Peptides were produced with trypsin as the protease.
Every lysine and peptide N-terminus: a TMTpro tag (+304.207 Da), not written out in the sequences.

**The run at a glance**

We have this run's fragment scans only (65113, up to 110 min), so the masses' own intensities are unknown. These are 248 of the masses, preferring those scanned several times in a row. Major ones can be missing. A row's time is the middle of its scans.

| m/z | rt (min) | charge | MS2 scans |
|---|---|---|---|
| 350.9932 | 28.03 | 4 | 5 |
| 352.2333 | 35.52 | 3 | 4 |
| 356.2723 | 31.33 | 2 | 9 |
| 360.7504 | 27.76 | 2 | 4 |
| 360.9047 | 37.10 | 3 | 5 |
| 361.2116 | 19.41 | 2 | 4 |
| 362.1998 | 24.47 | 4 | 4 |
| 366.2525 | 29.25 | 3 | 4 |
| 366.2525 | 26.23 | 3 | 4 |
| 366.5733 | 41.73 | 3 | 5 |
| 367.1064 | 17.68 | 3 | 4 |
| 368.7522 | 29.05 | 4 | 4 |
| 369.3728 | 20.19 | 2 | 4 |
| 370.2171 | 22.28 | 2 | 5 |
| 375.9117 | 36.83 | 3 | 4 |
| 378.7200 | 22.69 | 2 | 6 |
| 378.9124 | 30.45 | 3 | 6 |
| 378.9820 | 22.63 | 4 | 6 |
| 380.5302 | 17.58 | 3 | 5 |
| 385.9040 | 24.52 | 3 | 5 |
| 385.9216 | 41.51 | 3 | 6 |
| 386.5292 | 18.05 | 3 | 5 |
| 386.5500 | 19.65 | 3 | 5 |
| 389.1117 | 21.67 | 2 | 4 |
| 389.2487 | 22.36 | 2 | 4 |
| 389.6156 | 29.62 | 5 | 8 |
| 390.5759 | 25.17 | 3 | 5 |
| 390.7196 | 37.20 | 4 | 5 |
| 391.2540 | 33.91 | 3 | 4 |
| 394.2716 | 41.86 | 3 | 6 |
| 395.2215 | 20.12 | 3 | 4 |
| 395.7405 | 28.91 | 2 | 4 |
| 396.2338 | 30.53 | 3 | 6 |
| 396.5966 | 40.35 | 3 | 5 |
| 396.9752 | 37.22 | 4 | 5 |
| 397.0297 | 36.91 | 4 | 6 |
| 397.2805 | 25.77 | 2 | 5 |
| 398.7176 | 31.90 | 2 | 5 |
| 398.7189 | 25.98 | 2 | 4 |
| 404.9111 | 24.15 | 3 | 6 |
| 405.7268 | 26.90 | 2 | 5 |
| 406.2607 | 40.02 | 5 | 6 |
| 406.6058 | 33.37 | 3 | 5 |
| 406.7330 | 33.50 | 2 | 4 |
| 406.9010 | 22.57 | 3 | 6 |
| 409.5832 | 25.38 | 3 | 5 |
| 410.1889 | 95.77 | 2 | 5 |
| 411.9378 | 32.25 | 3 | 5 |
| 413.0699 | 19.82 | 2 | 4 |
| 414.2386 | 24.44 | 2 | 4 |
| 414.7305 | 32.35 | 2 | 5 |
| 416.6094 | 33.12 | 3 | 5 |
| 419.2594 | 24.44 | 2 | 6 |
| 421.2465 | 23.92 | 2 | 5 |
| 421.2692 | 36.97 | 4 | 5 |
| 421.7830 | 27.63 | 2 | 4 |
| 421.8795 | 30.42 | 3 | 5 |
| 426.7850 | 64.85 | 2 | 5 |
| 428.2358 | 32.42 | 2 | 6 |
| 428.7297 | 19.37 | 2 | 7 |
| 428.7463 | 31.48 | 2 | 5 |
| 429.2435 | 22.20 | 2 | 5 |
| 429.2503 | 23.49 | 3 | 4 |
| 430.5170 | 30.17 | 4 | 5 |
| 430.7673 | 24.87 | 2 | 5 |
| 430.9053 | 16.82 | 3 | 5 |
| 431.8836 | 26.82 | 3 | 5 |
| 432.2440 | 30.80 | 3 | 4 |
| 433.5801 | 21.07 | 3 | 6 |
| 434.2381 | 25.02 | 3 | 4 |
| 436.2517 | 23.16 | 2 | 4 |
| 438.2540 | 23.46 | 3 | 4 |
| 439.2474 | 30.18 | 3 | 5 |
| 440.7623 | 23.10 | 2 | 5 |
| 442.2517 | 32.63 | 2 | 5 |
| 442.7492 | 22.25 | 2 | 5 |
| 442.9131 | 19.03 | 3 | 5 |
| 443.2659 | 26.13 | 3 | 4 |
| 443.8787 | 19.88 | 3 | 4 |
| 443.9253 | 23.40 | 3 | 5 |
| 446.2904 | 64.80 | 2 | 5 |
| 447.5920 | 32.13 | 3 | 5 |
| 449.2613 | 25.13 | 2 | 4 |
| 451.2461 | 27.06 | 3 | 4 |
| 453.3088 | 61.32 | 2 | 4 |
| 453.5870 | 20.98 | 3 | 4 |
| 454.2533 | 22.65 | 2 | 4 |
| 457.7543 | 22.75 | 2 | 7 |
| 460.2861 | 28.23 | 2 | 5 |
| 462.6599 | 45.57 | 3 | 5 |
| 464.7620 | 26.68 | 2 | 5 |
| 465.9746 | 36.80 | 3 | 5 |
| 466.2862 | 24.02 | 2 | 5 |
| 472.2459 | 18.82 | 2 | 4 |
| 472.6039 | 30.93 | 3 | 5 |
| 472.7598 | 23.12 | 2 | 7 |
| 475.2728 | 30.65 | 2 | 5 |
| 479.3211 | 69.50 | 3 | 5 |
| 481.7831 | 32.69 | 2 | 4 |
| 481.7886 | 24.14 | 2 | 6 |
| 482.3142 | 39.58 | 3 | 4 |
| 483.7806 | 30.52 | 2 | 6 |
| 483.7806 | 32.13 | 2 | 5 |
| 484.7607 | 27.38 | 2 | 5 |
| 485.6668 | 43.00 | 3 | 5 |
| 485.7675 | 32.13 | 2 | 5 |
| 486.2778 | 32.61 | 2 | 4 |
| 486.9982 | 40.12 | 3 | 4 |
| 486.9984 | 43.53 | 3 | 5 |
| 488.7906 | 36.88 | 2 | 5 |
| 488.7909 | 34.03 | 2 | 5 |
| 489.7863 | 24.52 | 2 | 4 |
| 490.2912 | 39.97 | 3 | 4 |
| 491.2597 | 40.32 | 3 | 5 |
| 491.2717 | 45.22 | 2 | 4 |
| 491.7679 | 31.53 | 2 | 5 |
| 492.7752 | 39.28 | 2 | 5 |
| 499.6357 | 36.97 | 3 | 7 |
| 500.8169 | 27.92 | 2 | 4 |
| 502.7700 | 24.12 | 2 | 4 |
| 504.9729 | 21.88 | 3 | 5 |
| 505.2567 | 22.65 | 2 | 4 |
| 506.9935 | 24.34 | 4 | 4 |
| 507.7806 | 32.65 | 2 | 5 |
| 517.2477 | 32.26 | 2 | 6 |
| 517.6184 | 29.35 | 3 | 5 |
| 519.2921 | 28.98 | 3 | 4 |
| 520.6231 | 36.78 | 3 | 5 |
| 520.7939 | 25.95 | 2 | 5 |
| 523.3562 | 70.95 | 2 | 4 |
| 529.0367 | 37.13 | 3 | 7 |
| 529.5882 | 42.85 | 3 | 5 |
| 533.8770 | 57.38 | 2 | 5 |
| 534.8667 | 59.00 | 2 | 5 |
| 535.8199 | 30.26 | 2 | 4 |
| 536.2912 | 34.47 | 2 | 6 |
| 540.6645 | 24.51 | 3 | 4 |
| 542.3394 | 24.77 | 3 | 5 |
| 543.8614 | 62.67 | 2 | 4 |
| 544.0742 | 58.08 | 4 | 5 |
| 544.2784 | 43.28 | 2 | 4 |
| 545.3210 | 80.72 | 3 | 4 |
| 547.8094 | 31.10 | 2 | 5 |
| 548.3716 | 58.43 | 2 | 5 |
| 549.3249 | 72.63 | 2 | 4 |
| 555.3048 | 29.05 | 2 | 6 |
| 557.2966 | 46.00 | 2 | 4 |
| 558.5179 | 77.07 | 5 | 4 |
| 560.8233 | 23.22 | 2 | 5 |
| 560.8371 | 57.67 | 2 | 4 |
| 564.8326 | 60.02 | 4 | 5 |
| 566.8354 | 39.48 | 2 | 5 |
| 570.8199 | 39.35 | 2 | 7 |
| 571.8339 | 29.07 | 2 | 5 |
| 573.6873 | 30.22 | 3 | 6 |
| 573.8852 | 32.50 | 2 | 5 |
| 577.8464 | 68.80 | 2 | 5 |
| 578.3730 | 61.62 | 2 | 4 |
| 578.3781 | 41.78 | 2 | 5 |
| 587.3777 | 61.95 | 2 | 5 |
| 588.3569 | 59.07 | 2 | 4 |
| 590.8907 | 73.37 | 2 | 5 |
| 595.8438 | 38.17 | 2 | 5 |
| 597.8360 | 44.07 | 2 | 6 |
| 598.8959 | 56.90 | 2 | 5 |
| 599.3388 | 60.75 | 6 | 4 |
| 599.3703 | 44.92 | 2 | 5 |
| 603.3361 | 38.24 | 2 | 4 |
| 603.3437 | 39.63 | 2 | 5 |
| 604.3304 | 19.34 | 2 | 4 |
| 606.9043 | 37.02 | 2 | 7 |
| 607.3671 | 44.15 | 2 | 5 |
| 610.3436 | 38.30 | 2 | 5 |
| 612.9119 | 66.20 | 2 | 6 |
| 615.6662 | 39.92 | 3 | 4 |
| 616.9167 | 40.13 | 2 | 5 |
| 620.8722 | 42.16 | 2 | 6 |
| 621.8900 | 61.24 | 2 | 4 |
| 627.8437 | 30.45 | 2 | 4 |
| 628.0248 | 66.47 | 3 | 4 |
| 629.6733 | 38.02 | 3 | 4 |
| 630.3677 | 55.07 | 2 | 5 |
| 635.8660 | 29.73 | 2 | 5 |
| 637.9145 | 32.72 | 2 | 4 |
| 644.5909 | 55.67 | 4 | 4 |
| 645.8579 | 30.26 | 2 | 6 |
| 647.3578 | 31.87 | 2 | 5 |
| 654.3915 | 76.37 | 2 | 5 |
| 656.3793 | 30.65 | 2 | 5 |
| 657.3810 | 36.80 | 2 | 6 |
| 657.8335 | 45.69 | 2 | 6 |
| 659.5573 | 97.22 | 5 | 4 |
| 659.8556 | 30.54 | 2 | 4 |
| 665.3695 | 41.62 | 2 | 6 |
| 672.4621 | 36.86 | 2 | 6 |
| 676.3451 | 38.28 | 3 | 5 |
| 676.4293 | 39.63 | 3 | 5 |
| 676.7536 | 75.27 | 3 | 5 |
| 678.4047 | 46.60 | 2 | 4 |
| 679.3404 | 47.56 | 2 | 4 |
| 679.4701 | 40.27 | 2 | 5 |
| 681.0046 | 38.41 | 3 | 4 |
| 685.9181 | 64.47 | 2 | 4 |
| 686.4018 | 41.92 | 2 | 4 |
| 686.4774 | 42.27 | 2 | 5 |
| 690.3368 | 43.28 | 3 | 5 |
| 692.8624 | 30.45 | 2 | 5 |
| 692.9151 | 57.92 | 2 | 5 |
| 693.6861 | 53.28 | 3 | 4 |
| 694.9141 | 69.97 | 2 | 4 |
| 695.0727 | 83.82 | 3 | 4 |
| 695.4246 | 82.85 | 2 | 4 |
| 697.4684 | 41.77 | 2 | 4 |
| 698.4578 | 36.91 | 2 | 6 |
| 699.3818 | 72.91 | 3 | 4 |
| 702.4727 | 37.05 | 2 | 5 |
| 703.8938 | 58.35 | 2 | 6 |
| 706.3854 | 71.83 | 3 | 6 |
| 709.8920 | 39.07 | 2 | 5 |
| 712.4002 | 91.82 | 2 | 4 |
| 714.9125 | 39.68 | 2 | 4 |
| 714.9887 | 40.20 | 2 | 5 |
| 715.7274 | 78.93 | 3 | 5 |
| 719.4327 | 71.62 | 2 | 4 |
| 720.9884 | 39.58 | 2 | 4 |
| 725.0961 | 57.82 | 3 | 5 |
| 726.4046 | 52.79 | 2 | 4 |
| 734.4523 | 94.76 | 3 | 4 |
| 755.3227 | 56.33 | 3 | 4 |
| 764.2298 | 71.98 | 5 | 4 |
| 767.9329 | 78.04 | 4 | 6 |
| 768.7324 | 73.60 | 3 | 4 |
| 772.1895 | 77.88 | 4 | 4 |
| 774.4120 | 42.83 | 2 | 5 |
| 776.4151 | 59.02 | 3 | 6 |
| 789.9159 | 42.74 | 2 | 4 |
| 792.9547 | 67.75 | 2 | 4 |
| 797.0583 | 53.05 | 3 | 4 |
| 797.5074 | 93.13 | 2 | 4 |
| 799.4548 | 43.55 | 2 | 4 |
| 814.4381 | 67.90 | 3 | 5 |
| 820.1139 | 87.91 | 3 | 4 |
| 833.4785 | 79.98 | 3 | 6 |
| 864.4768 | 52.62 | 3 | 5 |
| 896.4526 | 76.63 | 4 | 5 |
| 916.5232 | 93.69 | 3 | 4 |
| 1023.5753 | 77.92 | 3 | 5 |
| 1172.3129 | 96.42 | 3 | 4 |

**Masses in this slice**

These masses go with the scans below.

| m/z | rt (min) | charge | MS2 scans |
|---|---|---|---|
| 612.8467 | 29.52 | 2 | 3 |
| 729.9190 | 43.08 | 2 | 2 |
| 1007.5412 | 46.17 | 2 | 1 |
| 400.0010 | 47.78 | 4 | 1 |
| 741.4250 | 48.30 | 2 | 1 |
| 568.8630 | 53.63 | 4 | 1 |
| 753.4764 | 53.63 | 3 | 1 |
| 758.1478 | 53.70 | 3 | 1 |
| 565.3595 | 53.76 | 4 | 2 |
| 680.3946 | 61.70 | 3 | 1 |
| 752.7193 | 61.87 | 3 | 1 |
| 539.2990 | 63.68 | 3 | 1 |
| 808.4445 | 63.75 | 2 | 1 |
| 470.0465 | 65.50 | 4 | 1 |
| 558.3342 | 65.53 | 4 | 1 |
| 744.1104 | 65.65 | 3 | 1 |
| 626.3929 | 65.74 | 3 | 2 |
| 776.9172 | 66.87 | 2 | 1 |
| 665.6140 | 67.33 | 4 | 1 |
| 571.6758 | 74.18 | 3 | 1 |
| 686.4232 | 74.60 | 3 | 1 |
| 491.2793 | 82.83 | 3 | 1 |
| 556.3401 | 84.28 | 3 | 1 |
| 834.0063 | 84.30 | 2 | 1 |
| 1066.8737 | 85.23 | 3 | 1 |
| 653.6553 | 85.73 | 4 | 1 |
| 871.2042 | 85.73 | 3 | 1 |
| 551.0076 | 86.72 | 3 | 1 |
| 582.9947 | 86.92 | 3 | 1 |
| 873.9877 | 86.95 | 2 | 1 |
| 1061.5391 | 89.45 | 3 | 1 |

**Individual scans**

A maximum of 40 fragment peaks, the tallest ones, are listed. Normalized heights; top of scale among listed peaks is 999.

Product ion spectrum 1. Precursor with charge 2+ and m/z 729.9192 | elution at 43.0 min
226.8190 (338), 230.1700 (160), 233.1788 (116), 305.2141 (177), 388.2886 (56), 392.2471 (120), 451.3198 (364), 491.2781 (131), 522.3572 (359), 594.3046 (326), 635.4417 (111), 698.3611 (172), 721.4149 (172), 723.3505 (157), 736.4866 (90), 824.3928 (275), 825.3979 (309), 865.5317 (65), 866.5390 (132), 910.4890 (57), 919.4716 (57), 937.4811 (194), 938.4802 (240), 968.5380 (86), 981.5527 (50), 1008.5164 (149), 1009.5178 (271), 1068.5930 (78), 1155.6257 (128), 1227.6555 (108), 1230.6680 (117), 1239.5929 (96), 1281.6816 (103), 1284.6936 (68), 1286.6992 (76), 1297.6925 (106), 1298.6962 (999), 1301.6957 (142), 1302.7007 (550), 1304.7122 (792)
Suggested sequence: SSDETIAK (confidence 99%)
Fragment matches:
mz,ion
305.2141,intact tag
392.2471,b(1)
451.3198,y(1)
522.3572,y(2)
594.3046,b(3)
635.4417,y(3)
723.3505,b(4)
736.4866,y(4)
824.3928,b(5)
865.5317,y(5)
919.4716,b(6)-H2O
937.4811,b(6)
1008.5164,b(7)

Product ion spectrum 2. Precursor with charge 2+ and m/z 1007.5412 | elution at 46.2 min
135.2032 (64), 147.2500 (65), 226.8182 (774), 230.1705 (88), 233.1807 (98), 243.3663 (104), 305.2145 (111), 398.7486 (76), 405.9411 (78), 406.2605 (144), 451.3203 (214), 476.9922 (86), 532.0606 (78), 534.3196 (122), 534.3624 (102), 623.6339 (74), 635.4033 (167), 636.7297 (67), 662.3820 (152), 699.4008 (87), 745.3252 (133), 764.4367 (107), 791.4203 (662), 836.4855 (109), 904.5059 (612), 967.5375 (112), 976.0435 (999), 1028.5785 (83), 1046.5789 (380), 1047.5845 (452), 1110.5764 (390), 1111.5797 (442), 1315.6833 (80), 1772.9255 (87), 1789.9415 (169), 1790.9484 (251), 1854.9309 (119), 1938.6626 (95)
Suggested sequence: TQQEIPNAETM[+15.9949]K (confidence 99%)
Fragment matches:
mz,ion
305.2145,intact tag
406.2605,b(1)
451.3203,y(1)
534.3196,b(2)
635.4033,y(3)-CH4SO
662.3820,b(3)
699.4008,y(3)
791.4203,b(4)
904.5059,b(5)
1046.5789,y(7)-CH4SO
1047.5845,y(7)-CH4SO isotope
1110.5764,y(7)
1111.5797,y(7) isotope
1315.6833,b(9)

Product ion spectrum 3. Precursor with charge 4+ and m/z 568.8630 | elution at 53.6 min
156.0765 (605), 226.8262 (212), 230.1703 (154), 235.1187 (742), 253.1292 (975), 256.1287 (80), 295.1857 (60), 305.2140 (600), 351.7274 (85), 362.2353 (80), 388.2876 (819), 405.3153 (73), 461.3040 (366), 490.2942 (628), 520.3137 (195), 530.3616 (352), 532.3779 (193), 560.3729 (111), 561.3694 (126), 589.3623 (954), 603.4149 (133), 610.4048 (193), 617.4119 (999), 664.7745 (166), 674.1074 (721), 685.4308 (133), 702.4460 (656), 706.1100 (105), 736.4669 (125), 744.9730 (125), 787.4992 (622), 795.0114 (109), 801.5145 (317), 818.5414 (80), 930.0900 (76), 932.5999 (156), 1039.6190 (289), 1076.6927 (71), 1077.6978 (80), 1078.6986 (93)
Suggested sequence: GQVLVKPGTVKPH (confidence 99%)
Fragment matches:
mz,ion
156.0765,y(1)
235.1187,y(2)-H2O
253.1292,y(2)
256.1287,internal PGT
305.2140,intact tag
362.2353,b(1)
490.2942,b(2)
520.3137,y(7)²⁺
530.3616,internal KP
532.3779,internal VK
561.3694,a(3)
589.3623,b(3)
617.4119,b(6)²⁺
674.1074,b(11)³⁺
685.4308,y(3)
702.4460,b(4)
736.4669,y(8)²⁺
744.9730,b(9)²⁺
787.4992,internal PGTVK
801.5145,b(5)
1039.6190,y(7)

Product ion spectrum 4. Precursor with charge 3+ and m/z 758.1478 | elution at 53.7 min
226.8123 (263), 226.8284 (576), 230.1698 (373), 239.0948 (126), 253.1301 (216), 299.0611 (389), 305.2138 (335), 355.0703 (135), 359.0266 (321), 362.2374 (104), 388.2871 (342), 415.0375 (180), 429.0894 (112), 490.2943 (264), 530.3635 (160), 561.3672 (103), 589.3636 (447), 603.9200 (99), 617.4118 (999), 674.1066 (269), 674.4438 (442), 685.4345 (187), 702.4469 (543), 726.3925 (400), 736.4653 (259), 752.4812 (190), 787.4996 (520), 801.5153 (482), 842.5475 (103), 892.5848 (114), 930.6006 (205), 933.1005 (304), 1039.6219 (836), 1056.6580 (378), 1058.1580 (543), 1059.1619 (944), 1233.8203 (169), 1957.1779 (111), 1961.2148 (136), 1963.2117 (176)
Same neutral mass as scan 3, at another charge and at about the same time. Recurring here: that scan's b(3), b(4), b(5), b(6)²⁺, y(2), y(3), y(7) and y(8)²⁺.
Suggested sequence: GQVLVKPGTVKPH (confidence 99%)
Fragment matches:
mz,ion
253.1301,y(2)
305.2138,intact tag
362.2374,b(1)
490.2943,b(2)
561.3672,a(3)
589.3636,b(3)
617.4118,b(6)²⁺
685.4345,y(3)
702.4469,b(4)
736.4653,y(8)²⁺
752.4812,precursor-NH3³⁺
787.4996,internal PGTVK
801.5153,b(5)
842.5475,y(10)²⁺
1039.6219,y(7)
1233.8203,b(6)

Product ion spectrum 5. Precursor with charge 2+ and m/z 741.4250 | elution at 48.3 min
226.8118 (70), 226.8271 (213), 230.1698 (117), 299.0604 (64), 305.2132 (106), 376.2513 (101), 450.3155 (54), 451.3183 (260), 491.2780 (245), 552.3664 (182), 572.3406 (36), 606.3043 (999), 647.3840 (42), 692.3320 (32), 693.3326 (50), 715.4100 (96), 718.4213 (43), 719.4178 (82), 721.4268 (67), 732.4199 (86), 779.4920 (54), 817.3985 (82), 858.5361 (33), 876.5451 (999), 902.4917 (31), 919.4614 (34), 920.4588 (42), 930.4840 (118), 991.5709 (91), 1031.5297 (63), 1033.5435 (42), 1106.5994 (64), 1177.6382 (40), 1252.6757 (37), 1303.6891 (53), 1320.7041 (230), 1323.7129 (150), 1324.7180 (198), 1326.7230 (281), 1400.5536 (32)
Suggested sequence: ADDPGGLTK (confidence 99%)
Fragment matches:
mz,ion
305.2132,intact tag
376.2513,b(1)
451.3183,y(1)
491.2780,b(2)
552.3664,y(2)
606.3043,b(3)
732.4199,precursor-H2O²⁺
779.4920,y(5)
817.3985,b(6)
858.5361,y(6)-H2O
876.5451,y(6)
902.4917,a(7)
930.4840,b(7)
991.5709,y(7)
1031.5297,b(8)
1106.5994,y(8)

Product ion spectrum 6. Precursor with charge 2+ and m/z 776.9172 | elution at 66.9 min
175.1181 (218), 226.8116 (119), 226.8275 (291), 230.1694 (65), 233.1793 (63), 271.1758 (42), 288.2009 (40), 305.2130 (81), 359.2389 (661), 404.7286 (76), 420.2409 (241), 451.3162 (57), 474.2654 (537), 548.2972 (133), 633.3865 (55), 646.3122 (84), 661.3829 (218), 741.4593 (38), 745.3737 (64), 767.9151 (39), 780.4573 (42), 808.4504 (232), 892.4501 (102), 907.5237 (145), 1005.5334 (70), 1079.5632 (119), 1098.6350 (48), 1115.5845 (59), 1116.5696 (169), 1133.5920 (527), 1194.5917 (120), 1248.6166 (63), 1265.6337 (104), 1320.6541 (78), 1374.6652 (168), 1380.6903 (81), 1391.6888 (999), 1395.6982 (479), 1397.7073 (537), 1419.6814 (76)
Suggested sequence: DQLFVGDDAIR (confidence 99%)
Fragment matches:
mz,ion
175.1181,y(1)
271.1758,y(2)-NH3
288.2009,y(2)
305.2130,intact tag
359.2389,y(3)
420.2409,b(1)
474.2654,y(4)
548.2972,b(2)
633.3865,a(3)
646.3122,y(6)
661.3829,b(3)
745.3737,y(7)
767.9151,precursor-H2O²⁺
780.4573,a(4)
808.4504,b(4)
892.4501,y(8)
907.5237,b(5)
1005.5334,y(9)
1079.5632,b(7)
1115.5845,y(10)-H2O
1116.5696,y(10)-NH3
1133.5920,y(10)
1194.5917,b(8)
1265.6337,b(9)

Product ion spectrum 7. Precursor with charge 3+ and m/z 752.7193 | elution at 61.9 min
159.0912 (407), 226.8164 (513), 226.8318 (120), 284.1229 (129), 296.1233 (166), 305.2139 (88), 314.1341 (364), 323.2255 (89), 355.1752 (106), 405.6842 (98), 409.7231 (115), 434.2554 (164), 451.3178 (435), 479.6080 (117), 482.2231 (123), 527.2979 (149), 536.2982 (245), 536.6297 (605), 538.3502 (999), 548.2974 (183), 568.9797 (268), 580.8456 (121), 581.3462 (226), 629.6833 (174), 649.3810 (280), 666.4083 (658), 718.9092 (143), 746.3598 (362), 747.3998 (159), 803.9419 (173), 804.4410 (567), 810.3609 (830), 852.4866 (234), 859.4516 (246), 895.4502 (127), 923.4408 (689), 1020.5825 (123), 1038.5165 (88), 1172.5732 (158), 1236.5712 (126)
Suggested sequence: ENM[+15.9949]DLPTDPAWQSK (confidence 99%)
Fragment matches:
mz,ion
159.0912,imm(W)
284.1229,internal DPA
296.1233,internal PTD-H2O
305.2139,intact tag
314.1341,internal PTD
355.1752,internal PAW
434.2554,b(1)
451.3178,y(1)
482.2231,internal PTDPA
538.3502,y(2)
548.2974,b(2)
649.3810,y(3)-NH3
666.4083,y(3)
746.3598,b(4)-CH4SO
810.3609,b(4)
852.4866,y(4)
895.4502,a(5)
923.4408,b(5)
1020.5825,y(6)
1172.5732,b(8)-CH4SO
1236.5712,b(8)

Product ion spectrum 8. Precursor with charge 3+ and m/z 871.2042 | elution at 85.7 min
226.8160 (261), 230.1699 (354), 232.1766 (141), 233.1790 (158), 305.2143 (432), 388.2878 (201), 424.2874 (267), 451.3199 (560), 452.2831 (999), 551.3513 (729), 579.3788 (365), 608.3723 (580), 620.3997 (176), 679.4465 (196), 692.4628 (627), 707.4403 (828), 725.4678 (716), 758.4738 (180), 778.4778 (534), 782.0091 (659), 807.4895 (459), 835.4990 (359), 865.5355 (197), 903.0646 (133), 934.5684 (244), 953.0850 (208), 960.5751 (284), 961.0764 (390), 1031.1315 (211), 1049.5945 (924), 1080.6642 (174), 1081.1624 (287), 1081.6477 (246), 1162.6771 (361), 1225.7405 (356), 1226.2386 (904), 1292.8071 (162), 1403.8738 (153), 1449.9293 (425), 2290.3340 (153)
Suggested sequence: FVGVAGVDLPLKDLQK (confidence 99%)
Fragment matches:
mz,ion
305.2143,intact tag
424.2874,a(1)
451.3199,y(1)
452.2831,b(1)
551.3513,b(2)
579.3788,y(2)
608.3723,b(3)
620.3997,y(5)²⁺
679.4465,a(4)
692.4628,y(3)
707.4403,b(4)
725.4678,y(7)²⁺
758.4738,internal PLKD
778.4778,b(5)
782.0091,y(8)²⁺
807.4895,y(4)
835.4990,b(6)
865.5355,precursor-NH3³⁺
903.0646,b(12)²⁺
934.5684,b(7)
953.0850,y(12)²⁺
960.5751,b(13)²⁺
961.0764,b(13)²⁺ isotope
1031.1315,y(14)²⁺
1049.5945,b(8)
1080.6642,y(15)²⁺
1081.1624,y(15)²⁺ isotope
1162.6771,b(9)
1449.9293,y(7)

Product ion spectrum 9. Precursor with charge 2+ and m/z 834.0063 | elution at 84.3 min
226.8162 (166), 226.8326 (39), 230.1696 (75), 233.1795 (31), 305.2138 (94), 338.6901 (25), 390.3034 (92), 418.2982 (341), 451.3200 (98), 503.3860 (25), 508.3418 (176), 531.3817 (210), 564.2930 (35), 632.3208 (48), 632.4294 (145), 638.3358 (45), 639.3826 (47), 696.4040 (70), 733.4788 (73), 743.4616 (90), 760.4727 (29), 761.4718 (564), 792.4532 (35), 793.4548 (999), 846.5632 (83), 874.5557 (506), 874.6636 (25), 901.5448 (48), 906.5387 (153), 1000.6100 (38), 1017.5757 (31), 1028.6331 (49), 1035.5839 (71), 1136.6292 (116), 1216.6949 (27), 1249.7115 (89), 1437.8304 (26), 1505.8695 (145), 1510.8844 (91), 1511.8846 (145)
Suggested sequence: LLTELPGMGK (confidence 99%)
Fragment matches:
mz,ion
305.2138,intact tag
390.3034,a(1)
418.2982,b(1)
451.3200,y(1)
503.3860,a(2)
508.3418,y(2)
531.3817,b(2)
632.4294,b(3)
639.3826,y(3)
696.4040,y(4)
733.4788,a(4)
743.4616,b(4)-H2O
761.4718,b(4)
793.4548,y(5)
846.5632,a(5)
874.5557,b(5)
906.5387,y(6)
1017.5757,y(7)-H2O
1028.6331,b(7)
1035.5839,y(7)
1136.6292,y(8)
1216.6949,b(9)
1249.7115,y(9)

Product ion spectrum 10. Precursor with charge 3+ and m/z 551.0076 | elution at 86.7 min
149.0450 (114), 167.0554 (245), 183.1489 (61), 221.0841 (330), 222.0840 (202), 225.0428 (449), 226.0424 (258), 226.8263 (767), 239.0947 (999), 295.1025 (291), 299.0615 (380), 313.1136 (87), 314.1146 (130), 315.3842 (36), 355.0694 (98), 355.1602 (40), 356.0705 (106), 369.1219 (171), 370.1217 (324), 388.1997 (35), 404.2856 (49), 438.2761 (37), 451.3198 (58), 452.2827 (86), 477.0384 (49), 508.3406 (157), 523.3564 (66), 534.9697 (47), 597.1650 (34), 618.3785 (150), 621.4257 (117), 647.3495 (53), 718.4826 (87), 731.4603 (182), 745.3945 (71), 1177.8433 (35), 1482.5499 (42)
Suggested sequence: VVDLMAPLGK (confidence 90%)
Fragment matches:
mz,ion
404.2856,b(1)
451.3198,y(1)
508.3406,y(2)
618.3785,b(3)
621.4257,y(3)
718.4826,y(4)
731.4603,b(4)

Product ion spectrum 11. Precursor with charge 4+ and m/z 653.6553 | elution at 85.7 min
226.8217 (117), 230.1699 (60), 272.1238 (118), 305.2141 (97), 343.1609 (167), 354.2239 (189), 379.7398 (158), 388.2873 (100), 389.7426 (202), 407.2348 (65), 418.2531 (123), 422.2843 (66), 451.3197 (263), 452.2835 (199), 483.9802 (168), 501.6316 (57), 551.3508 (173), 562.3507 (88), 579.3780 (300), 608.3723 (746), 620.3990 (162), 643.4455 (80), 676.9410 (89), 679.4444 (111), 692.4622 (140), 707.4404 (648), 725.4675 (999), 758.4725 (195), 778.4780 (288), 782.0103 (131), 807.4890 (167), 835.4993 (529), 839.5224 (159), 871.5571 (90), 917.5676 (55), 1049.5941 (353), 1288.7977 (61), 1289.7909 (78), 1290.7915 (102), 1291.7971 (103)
The same neutral mass as scan 8, at another charge and at about the same time. Recurring here: that scan's b(8), y(1), y(2), y(3), y(4), y(5)²⁺, y(7)²⁺ and y(8)²⁺.
Suggested sequence: FVGVAGVDLPLKDLQK (confidence 99%)
Fragment matches:
mz,ion
272.1238,internal GVD
305.2141,intact tag
343.1609,internal AGVD
451.3197,y(1)
452.2835,b(1)
483.9802,y(7)³⁺
551.3508,b(2)
562.3507,y(2)-NH3
579.3780,y(2)
608.3723,b(3)
620.3990,y(5)²⁺
643.4455,internal PLK
676.9410,y(6)²⁺
679.4444,a(4)
692.4622,y(3)
707.4404,b(4)
725.4675,y(7)²⁺
758.4725,internal PLKD
778.4780,b(5)
782.0103,y(8)²⁺
807.4890,y(4)
835.4993,b(6)
839.5224,y(9)²⁺
871.5571,internal PLKDL
917.5676,y(11)²⁺
1049.5941,b(8)

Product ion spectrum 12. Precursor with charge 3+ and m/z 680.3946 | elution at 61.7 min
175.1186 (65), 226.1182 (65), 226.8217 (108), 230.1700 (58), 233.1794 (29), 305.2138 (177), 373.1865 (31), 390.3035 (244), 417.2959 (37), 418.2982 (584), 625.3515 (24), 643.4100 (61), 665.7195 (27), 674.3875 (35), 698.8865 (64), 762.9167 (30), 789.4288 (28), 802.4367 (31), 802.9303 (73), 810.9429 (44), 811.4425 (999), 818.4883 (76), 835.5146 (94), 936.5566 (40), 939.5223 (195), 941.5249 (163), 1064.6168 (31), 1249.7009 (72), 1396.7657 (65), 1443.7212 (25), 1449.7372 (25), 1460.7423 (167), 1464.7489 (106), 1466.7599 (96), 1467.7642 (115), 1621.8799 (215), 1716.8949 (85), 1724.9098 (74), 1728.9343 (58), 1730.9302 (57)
Suggested sequence: IPQFGQQTPMKR (confidence 99%)
Fragment matches:
mz,ion
175.1186,y(1)
226.1182,internal PQ
305.2138,intact tag
373.1865,internal PQF
390.3035,a(1)
418.2982,b(1)
625.3515,y(8)²⁺
643.4100,b(3)
674.3875,precursor-H2O³⁺
698.8865,y(9)²⁺
762.9167,y(10)²⁺
802.4367,y(11)-H2O²⁺
802.9303,y(11)-NH3²⁺
811.4425,y(11)²⁺
818.4883,y(4)-NH3
835.5146,y(4)
936.5566,y(5)
1064.6168,y(6)
1249.7009,y(8)
1396.7657,y(9)
1621.8799,y(11)

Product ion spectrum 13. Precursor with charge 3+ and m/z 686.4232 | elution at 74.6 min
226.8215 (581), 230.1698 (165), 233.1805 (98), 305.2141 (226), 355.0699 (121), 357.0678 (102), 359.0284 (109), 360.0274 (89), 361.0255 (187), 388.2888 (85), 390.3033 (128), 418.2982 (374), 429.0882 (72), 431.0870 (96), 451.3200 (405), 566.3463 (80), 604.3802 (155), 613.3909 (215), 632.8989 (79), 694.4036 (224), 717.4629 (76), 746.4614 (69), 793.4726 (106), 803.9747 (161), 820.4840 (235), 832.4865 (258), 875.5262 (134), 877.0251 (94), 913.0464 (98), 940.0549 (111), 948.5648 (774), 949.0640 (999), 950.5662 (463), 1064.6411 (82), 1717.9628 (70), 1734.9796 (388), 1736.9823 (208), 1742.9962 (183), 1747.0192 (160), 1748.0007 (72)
Suggested sequence: LWLDKVQDK (confidence 99%)
Fragment matches:
mz,ion
305.2141,intact tag
390.3033,a(1)
418.2982,b(1)
451.3200,y(1)
566.3463,y(2)
604.3802,b(2)
613.3909,y(5)²⁺
632.8989,b(5)²⁺
694.4036,y(3)
717.4629,b(3)
746.4614,b(7)²⁺
793.4726,y(4)
803.9747,b(8)²⁺
820.4840,y(8)²⁺
832.4865,b(4)

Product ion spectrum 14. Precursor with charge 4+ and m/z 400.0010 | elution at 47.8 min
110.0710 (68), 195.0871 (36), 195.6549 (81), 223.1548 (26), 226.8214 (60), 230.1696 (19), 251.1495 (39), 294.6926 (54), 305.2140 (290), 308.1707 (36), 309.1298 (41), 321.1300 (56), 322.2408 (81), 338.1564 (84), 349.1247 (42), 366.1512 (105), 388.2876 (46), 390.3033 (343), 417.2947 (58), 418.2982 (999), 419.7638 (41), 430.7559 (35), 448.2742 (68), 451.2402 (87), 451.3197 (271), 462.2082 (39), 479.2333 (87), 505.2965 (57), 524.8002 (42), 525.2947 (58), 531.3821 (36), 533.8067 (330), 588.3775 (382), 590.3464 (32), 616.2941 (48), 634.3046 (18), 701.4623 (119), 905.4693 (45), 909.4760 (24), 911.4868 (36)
Suggested sequence: IIGNGHLHK (confidence 99%)
Fragment matches:
mz,ion
110.0710,imm(H)
195.0871,internal GH
223.1548,internal HL-CO
251.1495,internal HL
294.6926,y(2)²⁺
305.2140,intact tag
308.1707,internal GHL
309.1298,internal NGH
366.1512,internal GNGH
390.3033,a(1)
418.2982,b(1)
419.7638,y(4)²⁺
448.2742,y(5)²⁺
451.3197,y(1)
505.2965,y(6)²⁺
525.2947,y(7)-NH3²⁺
531.3821,b(2)
533.8067,y(7)²⁺
588.3775,y(2)
590.3464,y(8)²⁺
701.4623,y(3)

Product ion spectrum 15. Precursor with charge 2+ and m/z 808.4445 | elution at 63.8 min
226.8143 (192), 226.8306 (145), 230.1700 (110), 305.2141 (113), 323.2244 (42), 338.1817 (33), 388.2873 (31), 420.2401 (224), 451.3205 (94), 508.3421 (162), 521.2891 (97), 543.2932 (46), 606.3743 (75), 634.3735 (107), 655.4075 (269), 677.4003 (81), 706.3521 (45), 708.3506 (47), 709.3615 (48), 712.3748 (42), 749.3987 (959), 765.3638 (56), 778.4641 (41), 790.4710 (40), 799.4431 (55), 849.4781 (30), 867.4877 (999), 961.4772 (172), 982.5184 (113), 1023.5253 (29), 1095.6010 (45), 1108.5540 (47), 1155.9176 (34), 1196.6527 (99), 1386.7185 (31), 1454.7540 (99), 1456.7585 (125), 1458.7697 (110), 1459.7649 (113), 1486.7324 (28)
Suggested sequence: DTLDPDFGK (confidence 99%)
Fragment matches:
mz,ion
305.2141,intact tag
420.2401,b(1)
451.3205,y(1)
508.3421,y(2)
521.2891,b(2)
606.3743,a(3)
634.3735,b(3)
655.4075,y(3)
749.3987,b(4)
799.4431,precursor-H2O²⁺
849.4781,y(5)-H2O
867.4877,y(5)
961.4772,b(6)
982.5184,y(6)
1095.6010,y(7)
1108.5540,b(7)
1196.6527,y(8)

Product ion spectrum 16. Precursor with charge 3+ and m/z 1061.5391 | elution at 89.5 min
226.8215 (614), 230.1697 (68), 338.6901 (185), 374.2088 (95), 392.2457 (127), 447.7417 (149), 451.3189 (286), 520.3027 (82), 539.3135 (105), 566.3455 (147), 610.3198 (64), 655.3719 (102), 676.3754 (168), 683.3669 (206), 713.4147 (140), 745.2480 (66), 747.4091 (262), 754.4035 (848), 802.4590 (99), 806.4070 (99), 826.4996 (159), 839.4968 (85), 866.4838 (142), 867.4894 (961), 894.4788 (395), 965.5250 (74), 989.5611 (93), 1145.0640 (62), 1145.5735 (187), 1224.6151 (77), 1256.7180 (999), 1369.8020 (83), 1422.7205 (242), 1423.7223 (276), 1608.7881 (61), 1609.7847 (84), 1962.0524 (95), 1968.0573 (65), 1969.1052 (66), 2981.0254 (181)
Suggested sequence: AYHAFPPLTNSAGEPTGAMYGVLNMLR (confidence 90%)
Fragment matches:
mz,ion
338.6901,b(3)²⁺
374.2088,b(4)²⁺
447.7417,b(5)²⁺
539.3135,b(2)
610.3198,internal PPLTNS
676.3754,b(3)
747.4091,b(4)
802.4590,y(7)
866.4838,a(5)
894.4788,b(5)
965.5250,y(8)
1145.0640,y(22)²⁺
1224.6151,y(11)
1422.7205,y(13)
1423.7223,y(13) isotope
1608.7881,y(15)
1609.7847,y(15) isotope
Likely co-fragmented peptide: SQYAIPGLYLFDK (2+), giving y(1) 451.3189, b(2) 520.3027, y(2) 566.3455, b(3) 683.3669, y(3) 713.4147, b(4) 754.4035, y(4) 826.4996, b(5) 867.4894, y(5) 989.5611, y(8) 1256.7180, y(9) 1369.8020

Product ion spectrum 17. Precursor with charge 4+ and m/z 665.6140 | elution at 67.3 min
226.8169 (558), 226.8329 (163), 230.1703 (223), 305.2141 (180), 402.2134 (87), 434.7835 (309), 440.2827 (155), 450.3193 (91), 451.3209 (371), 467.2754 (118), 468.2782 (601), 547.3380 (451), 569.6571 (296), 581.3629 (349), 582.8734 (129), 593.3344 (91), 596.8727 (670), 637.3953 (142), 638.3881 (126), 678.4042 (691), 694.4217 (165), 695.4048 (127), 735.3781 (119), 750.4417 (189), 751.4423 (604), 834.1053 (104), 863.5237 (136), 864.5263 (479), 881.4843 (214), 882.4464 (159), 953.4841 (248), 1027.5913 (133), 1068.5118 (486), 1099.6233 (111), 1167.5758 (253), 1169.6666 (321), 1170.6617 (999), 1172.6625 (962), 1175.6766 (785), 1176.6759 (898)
Suggested sequence: MKPQVYHVDAFTSQPFR (confidence 99%)
Fragment matches:
mz,ion
305.2141,intact tag
402.2134,y(3)-NH3
434.7835,b(2)²⁺
547.3380,b(4)²⁺
569.6571,b(9)³⁺
593.3344,b(10)³⁺
596.8727,b(5)²⁺
678.4042,b(6)²⁺
735.3781,y(6)
882.4464,y(7)
953.4841,y(8)
1068.5118,y(9)
1167.5758,y(10)

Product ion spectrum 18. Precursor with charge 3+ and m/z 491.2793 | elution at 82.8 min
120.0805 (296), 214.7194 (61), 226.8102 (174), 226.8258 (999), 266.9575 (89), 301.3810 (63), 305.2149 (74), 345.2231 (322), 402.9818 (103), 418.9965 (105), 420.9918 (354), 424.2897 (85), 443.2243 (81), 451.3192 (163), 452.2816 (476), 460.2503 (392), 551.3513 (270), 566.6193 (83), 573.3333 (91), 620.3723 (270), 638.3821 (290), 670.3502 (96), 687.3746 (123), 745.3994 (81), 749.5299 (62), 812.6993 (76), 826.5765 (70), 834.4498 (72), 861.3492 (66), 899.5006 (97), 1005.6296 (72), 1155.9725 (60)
Suggested sequence: FVSFNIN[+0.9840]GLR (confidence 99%)
Fragment matches:
mz,ion
120.0805,imm(F)
305.2149,intact tag
345.2231,y(3)
424.2897,a(1)
443.2243,y(4)-NH3
452.2816,b(1)
460.2503,y(4)
551.3513,b(2)
573.3333,y(5)
620.3723,b(3)-H2O
638.3821,b(3)
670.3502,y(6)-NH3
687.3746,y(6)
834.4498,y(7)
899.5006,b(5)

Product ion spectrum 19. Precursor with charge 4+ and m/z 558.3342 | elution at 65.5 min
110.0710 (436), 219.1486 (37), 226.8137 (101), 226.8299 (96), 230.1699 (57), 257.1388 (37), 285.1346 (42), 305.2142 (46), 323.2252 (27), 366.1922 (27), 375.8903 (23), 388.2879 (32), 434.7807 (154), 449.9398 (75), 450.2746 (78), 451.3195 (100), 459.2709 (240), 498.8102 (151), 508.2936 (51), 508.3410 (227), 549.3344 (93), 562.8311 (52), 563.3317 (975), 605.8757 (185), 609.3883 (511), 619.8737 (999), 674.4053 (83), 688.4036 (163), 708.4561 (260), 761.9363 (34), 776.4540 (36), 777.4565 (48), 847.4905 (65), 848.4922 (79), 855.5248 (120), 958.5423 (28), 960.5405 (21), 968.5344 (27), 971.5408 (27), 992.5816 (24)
Suggested sequence: MKQEIHFVTGK (confidence 99%)
Fragment matches:
mz,ion
110.0710,imm(H)
257.1388,internal HF-CO
285.1346,internal HF
305.2142,intact tag
434.7807,b(2)²⁺
451.3195,y(1)
459.2709,b(6)³⁺
498.8102,b(3)²⁺
508.2936,b(7)³⁺
508.3410,y(2)
563.3317,b(4)²⁺
609.3883,y(3)
619.8737,b(5)²⁺
688.4036,b(6)²⁺
708.4561,y(4)
761.9363,b(7)²⁺
855.5248,y(5)
992.5816,y(6)

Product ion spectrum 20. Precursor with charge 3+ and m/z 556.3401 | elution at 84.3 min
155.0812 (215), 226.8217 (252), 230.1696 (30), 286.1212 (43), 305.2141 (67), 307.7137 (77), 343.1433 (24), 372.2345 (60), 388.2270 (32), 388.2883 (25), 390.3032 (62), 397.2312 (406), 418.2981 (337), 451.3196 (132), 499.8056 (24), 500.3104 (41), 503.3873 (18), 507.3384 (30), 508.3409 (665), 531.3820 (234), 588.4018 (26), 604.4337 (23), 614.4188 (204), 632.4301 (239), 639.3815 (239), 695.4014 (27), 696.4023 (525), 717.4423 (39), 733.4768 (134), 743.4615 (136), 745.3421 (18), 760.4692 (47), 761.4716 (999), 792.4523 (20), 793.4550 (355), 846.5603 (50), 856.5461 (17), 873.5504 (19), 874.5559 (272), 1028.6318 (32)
Same neutral mass as scan 9, at another charge and at about the same time. The peaks in common include scan 9's b(4), b(5), b(7), y(1), y(2), y(3), y(4) and y(5).
Suggested sequence: LLTELPGMGK (confidence 99%)
Fragment matches:
mz,ion
155.0812,internal PG
286.1212,internal PGM
305.2141,intact tag
343.1433,internal PGMG
390.3032,a(1)
397.2312,y(5)²⁺
418.2981,b(1)
451.3196,y(1)
503.3873,a(2)
508.3409,y(2)
531.3820,b(2)
604.4337,a(3)
614.4188,b(3)-H2O
632.4301,b(3)
639.3815,y(3)
696.4023,y(4)
733.4768,a(4)
743.4615,b(4)-H2O
761.4716,b(4)
793.4550,y(5)
846.5603,a(5)
856.5461,b(5)-H2O
874.5559,b(5)
1028.6318,b(7)

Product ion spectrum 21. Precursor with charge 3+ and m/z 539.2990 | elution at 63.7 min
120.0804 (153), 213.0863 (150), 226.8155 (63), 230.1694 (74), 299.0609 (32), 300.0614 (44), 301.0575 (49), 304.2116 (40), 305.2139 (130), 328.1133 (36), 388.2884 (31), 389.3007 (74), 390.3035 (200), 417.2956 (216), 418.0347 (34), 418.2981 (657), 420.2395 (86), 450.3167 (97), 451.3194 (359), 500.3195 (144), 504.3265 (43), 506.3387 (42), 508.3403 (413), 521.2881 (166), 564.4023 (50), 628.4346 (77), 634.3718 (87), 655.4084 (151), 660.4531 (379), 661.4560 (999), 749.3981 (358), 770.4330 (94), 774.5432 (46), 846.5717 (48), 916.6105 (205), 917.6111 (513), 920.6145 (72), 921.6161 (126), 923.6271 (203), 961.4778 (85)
The same neutral mass as scan 15, in a different charge state and at about the same time. Shared peaks include that scan's b(1), b(2), b(3), b(4), b(6), y(1), y(2) and y(3).
Suggested sequence: DTLDPDFGK (confidence 99%)
Fragment matches:
mz,ion
120.0804,imm(F)
305.2139,intact tag
328.1133,internal DPD
420.2395,b(1)
451.3194,y(1)
508.3403,y(2)
521.2881,b(2)
634.3718,b(3)
655.4084,y(3)
749.3981,b(4)
770.4330,y(4)
961.4778,b(6)

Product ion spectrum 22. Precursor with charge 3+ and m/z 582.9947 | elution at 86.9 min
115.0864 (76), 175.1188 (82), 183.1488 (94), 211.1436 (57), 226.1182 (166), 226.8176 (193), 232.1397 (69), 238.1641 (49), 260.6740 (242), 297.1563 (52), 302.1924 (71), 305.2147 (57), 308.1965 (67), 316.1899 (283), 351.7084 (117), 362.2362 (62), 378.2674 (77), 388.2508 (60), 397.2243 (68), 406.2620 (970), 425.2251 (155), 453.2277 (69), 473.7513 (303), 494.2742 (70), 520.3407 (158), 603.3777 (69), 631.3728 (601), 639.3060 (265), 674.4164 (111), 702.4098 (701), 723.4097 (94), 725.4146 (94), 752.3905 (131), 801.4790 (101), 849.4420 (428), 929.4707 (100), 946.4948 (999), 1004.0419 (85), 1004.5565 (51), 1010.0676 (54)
Suggested sequence: TPQAVPPIWFMR (confidence 99%)
Fragment matches:
mz,ion
175.1188,y(1)
183.1488,internal PI-CO
211.1436,internal PI
226.1182,internal PQ
297.1563,internal PQA
305.2147,intact tag
308.1965,internal PPI
378.2674,a(1)
397.2243,internal PIW
406.2620,b(1)
425.2251,y(6)²⁺
453.2277,y(3)
473.7513,y(7)²⁺
494.2742,internal PPIW
603.3777,a(3)
631.3728,b(3)
639.3060,y(4)
674.4164,a(4)
702.4098,b(4)
752.3905,y(5)
801.4790,b(5)
849.4420,y(6)
929.4707,y(7)-NH3
946.4948,y(7)

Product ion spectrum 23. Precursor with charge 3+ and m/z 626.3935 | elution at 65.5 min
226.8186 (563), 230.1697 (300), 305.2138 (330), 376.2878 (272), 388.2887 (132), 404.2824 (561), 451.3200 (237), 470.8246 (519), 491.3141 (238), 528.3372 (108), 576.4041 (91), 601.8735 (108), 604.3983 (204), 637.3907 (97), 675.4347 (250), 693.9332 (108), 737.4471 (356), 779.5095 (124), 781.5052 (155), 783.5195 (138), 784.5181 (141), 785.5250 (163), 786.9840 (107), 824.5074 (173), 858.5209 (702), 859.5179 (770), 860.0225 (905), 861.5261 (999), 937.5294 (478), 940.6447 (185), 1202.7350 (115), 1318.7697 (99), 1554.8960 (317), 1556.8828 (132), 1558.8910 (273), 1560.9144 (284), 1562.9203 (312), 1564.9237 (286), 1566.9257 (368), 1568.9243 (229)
Suggested sequence: VSLAFDGKK (confidence 99%)
Fragment matches:
mz,ion
305.2138,intact tag
376.2878,a(1)
404.2824,b(1)
451.3200,y(1)
470.8246,y(3)²⁺
491.3141,b(2)
528.3372,y(4)²⁺
576.4041,a(3)
601.8735,y(5)²⁺
604.3983,b(3)
637.3907,y(6)²⁺
675.4347,b(4)
693.9332,y(7)²⁺
737.4471,y(8)²⁺
937.5294,b(6)
940.6447,y(3)
1202.7350,y(5)

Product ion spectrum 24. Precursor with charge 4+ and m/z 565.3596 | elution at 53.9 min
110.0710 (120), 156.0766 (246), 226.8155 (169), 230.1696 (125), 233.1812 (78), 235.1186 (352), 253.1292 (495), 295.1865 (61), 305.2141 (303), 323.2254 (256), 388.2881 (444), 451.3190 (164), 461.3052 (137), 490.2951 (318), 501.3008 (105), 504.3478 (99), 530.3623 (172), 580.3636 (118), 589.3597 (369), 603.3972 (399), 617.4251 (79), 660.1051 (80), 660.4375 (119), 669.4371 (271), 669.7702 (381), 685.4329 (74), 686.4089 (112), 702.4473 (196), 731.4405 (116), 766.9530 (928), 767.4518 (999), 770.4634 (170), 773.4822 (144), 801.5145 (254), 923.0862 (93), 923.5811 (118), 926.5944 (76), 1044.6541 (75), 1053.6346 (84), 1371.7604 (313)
Suggested sequence: GQVLAKPGTIKPH (confidence 99%)
Fragment matches:
mz,ion
110.0710,imm(H)
156.0766,y(1)
235.1186,y(2)-H2O
253.1292,y(2)
305.2141,intact tag
490.2951,b(2)
589.3597,b(3)
603.3972,b(6)²⁺
669.4371,b(11)³⁺
669.7702,b(11)³⁺ isotope
685.4329,y(3)
702.4473,b(4)
773.4822,b(5)
801.5145,internal PGTIK
1053.6346,y(7)

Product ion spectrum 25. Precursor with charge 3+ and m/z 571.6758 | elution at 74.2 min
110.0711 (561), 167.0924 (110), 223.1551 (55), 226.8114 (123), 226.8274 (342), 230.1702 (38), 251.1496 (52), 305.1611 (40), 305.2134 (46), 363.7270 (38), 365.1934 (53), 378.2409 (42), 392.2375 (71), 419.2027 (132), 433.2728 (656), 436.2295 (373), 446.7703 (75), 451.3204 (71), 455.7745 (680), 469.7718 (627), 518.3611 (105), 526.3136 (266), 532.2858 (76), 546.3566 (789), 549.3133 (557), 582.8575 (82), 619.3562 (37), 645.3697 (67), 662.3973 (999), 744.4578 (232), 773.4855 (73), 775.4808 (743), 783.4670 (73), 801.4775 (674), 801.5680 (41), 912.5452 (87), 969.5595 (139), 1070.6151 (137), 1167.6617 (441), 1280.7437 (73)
Suggested sequence: QLPTGHLLIGGFR (confidence 99%)
Fragment matches:
mz,ion
110.0711,imm(H)
223.1551,internal HL-CO
251.1496,internal HL
305.1611,y(2)-NH3
305.2134,intact tag
419.2027,y(4)-NH3
433.2728,b(1)
436.2295,y(4)
469.7718,b(6)²⁺
518.3611,a(2)
526.3136,b(7)²⁺
532.2858,y(5)-NH3
546.3566,b(2)
549.3133,y(5)
582.8575,b(8)²⁺
619.3562,internal PTGHLL
645.3697,y(6)-NH3
662.3973,y(6)
744.4578,b(4)
773.4855,a(5)
775.4808,y(7)
783.4670,b(5)-H2O
801.4775,b(5)
912.5452,y(8)
969.5595,y(9)
1070.6151,y(10)
1167.6617,y(11)
1280.7437,y(12)

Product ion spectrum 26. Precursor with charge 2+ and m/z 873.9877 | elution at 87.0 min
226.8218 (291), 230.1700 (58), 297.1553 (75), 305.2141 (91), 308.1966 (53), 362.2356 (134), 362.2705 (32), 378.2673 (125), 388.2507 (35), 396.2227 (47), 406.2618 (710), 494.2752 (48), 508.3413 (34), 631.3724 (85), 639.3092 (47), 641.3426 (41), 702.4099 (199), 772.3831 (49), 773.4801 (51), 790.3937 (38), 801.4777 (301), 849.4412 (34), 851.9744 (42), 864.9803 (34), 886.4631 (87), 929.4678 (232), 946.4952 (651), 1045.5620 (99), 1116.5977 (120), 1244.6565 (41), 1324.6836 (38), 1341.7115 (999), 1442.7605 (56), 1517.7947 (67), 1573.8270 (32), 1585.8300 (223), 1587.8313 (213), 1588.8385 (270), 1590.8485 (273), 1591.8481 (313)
The same neutral mass as scan 22, at another charge and at about the same time. Recurring here: that scan's b(1), b(3), b(4), b(5), y(4), y(6) and y(7).
Suggested sequence: TPQAVPPIWFMR (confidence 99%)
Fragment matches:
mz,ion
297.1553,internal PQA
305.2141,intact tag
308.1966,internal PPI
378.2673,a(1)
396.2227,internal PQAV
406.2618,b(1)
494.2752,internal PPIW
631.3724,b(3)
639.3092,y(4)
641.3426,internal PPIWF
702.4099,b(4)
772.3831,internal PPIWFM
773.4801,a(5)
801.4777,b(5)
849.4412,y(6)
864.9803,precursor-H2O²⁺
929.4678,y(7)-NH3
946.4952,y(7)
1045.5620,y(8)
1116.5977,y(9)
1244.6565,y(10)
1324.6836,y(11)-NH3
1341.7115,y(11)

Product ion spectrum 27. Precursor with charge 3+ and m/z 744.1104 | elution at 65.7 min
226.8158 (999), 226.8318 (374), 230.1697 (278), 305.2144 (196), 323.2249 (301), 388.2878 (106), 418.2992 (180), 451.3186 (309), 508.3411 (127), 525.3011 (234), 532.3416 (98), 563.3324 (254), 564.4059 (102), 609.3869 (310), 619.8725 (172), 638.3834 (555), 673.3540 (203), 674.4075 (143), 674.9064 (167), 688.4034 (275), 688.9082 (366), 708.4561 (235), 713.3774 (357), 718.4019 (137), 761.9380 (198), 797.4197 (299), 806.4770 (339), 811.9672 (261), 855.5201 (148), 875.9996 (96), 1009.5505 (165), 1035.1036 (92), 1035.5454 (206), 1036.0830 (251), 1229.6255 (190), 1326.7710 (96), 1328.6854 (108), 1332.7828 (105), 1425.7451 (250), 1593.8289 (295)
The same neutral mass as scan 19, in a different charge state and at about the same time. Recurring here: that scan's b(5)²⁺, b(6)²⁺, b(7)²⁺, y(1), y(2), y(3), y(4) and y(5).
Suggested sequence: MKQEIHFVTGK (confidence 99%)
Fragment matches:
mz,ion
305.2144,intact tag
451.3186,y(1)
508.3411,y(2)
563.3324,b(4)²⁺
609.3869,y(3)
619.8725,b(5)²⁺
688.4034,b(6)²⁺
688.9082,b(6)²⁺ isotope
708.4561,y(4)
761.9380,b(7)²⁺
855.5201,y(5)

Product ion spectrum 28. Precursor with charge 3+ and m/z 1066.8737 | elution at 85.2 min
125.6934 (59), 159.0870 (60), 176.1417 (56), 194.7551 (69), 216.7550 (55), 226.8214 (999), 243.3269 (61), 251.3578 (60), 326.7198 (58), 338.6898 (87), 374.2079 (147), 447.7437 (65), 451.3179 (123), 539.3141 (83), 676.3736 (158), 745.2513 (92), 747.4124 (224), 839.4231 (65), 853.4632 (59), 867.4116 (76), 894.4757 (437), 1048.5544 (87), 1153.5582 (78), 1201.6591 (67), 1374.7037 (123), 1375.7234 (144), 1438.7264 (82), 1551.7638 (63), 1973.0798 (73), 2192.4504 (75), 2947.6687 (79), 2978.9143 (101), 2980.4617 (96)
Suggested sequence: AYHAFPPLTNSAGEPTGAM[+15.9949]YGVLNMLR (confidence 30%) or AYHAFPPLTNSAGEPTGAMYGVLNM[+15.9949]LR (confidence 30%)
Positional isomers that this scan does not fully resolve.
Fragment matches, assuming the first:
mz,ion
338.6898,b(3)²⁺
374.2079,b(4)²⁺
447.7437,b(5)²⁺
539.3141,b(2)
676.3736,b(3)
747.4124,b(4)
894.4757,b(5)
1048.5544,y(9)-CH4SO
1201.6591,b(8)
1438.7264,y(13)

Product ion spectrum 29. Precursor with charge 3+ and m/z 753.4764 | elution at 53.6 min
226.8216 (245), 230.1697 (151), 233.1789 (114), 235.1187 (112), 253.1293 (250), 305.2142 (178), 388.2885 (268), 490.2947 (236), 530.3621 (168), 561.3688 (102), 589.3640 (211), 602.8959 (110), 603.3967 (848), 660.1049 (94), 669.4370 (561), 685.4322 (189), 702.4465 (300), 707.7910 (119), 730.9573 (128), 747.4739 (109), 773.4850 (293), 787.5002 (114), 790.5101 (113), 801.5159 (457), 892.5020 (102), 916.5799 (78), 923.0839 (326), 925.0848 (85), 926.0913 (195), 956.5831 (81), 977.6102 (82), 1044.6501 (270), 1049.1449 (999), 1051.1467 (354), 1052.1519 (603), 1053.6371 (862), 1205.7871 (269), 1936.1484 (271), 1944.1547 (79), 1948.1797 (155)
The same neutral mass as scan 24, at another charge and at about the same time. The peaks in common include scan 24's b(2), b(3), b(4), b(5), b(6)²⁺, y(2), y(3) and y(7).
Suggested sequence: GQVLAKPGTIKPH (confidence 99%)
Fragment matches:
mz,ion
235.1187,y(2)-H2O
253.1293,y(2)
305.2142,intact tag
490.2947,b(2)
561.3688,a(3)
589.3640,b(3)
603.3967,b(6)²⁺
685.4322,y(3)
702.4465,b(4)
730.9573,b(9)²⁺
747.4739,precursor-H2O³⁺
773.4850,b(5)
787.5002,b(10)²⁺
801.5159,internal PGTIK
956.5831,y(6)
1053.6371,y(7)
1205.7871,b(6)

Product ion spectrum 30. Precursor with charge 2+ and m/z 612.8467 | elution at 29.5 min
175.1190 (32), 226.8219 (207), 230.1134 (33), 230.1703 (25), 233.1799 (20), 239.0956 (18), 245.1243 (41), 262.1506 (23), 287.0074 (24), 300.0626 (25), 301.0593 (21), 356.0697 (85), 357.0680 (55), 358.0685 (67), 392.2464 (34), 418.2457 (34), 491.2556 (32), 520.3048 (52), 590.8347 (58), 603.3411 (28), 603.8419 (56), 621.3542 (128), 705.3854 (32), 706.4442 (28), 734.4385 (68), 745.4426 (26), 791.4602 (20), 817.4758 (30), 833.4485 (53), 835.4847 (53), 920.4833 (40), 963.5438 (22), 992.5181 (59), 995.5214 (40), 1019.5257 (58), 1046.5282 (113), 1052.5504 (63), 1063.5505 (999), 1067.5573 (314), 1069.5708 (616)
Suggested sequence: SQTITQSR (confidence 99%)
Fragment matches:
mz,ion
175.1190,y(1)
245.1243,y(2)-NH3
262.1506,y(2)
392.2464,b(1)
491.2556,y(4)
520.3048,b(2)
603.3411,b(3)-H2O
603.8419,precursor-H2O²⁺
621.3542,b(3)
705.3854,y(6)
706.4442,a(4)
734.4385,b(4)
817.4758,b(5)-H2O
833.4485,y(7)
835.4847,b(5)
963.5438,b(6)

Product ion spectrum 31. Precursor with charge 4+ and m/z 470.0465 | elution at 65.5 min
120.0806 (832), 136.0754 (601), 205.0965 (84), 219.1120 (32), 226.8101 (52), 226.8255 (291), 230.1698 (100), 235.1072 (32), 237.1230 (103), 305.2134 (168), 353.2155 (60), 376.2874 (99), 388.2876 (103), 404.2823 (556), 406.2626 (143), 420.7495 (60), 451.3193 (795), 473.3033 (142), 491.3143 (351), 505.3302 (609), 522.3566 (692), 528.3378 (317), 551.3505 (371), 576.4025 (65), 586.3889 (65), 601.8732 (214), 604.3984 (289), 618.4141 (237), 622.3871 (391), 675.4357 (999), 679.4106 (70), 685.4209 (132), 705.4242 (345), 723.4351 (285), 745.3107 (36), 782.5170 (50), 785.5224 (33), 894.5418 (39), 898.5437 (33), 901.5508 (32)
Same neutral mass as scan 23, at another charge and at about the same time. The peaks in common include that scan's b(1), b(2), b(3), b(4), y(1), y(4)²⁺ and y(5)²⁺.
Suggested sequence: VSLAFDGKK (confidence 99%)
Fragment matches:
mz,ion
120.0806,imm(F)
219.1120,internal AF
305.2134,intact tag
376.2874,a(1)
404.2823,b(1)
451.3193,y(1)
473.3033,b(2)-H2O
491.3143,b(2)
528.3378,y(4)²⁺
576.4025,a(3)
586.3889,b(3)-H2O
601.8732,y(5)²⁺
604.3984,b(3)
675.4357,b(4)
685.4209,y(7)-NH3²⁺
705.4242,b(8)-NH3²⁺

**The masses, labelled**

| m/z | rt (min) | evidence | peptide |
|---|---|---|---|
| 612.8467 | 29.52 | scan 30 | SQTITQSR |
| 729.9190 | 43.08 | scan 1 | SSDETIAK |
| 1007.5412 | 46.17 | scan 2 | TQQEIPNAETM[+15.9949]K |
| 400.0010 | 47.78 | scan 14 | IIGNGHLHK |
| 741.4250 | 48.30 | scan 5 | ADDPGGLTK |
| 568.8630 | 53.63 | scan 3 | GQVLVKPGTVKPH |
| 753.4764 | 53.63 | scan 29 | GQVLAKPGTIKPH |
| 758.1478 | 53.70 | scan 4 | GQVLVKPGTVKPH |
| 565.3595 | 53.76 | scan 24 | GQVLAKPGTIKPH |
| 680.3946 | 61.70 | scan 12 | IPQFGQQTPMKR |
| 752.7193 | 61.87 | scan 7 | ENM[+15.9949]DLPTDPAWQSK |
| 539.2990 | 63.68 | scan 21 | DTLDPDFGK |
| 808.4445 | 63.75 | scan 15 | DTLDPDFGK |
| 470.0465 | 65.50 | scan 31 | VSLAFDGKK |
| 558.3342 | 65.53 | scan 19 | MKQEIHFVTGK |
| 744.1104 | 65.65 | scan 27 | MKQEIHFVTGK |
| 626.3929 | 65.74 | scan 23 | VSLAFDGKK |
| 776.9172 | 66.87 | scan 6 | DQLFVGDDAIR |
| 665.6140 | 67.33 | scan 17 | MKPQVYHVDAFTSQPFR |
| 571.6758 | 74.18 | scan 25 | QLPTGHLLIGGFR |
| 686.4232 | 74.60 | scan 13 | LWLDKVQDK |
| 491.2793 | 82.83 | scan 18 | FVSFNIN[+0.9840]GLR |
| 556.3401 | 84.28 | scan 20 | LLTELPGMGK |
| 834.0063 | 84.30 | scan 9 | LLTELPGMGK |
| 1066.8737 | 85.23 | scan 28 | AYHAFPPLTNSAGEPTGAM[+15.9949]YGVLNMLR (only a guess) |
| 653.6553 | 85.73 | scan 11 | FVGVAGVDLPLKDLQK |
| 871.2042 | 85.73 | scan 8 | FVGVAGVDLPLKDLQK |
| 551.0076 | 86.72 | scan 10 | VVDLMAPLGK |
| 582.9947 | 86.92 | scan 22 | TPQAVPPIWFMR |
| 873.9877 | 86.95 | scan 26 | TPQAVPPIWFMR |
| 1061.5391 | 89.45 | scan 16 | AYHAFPPLTNSAGEPTGAMYGVLNMLR |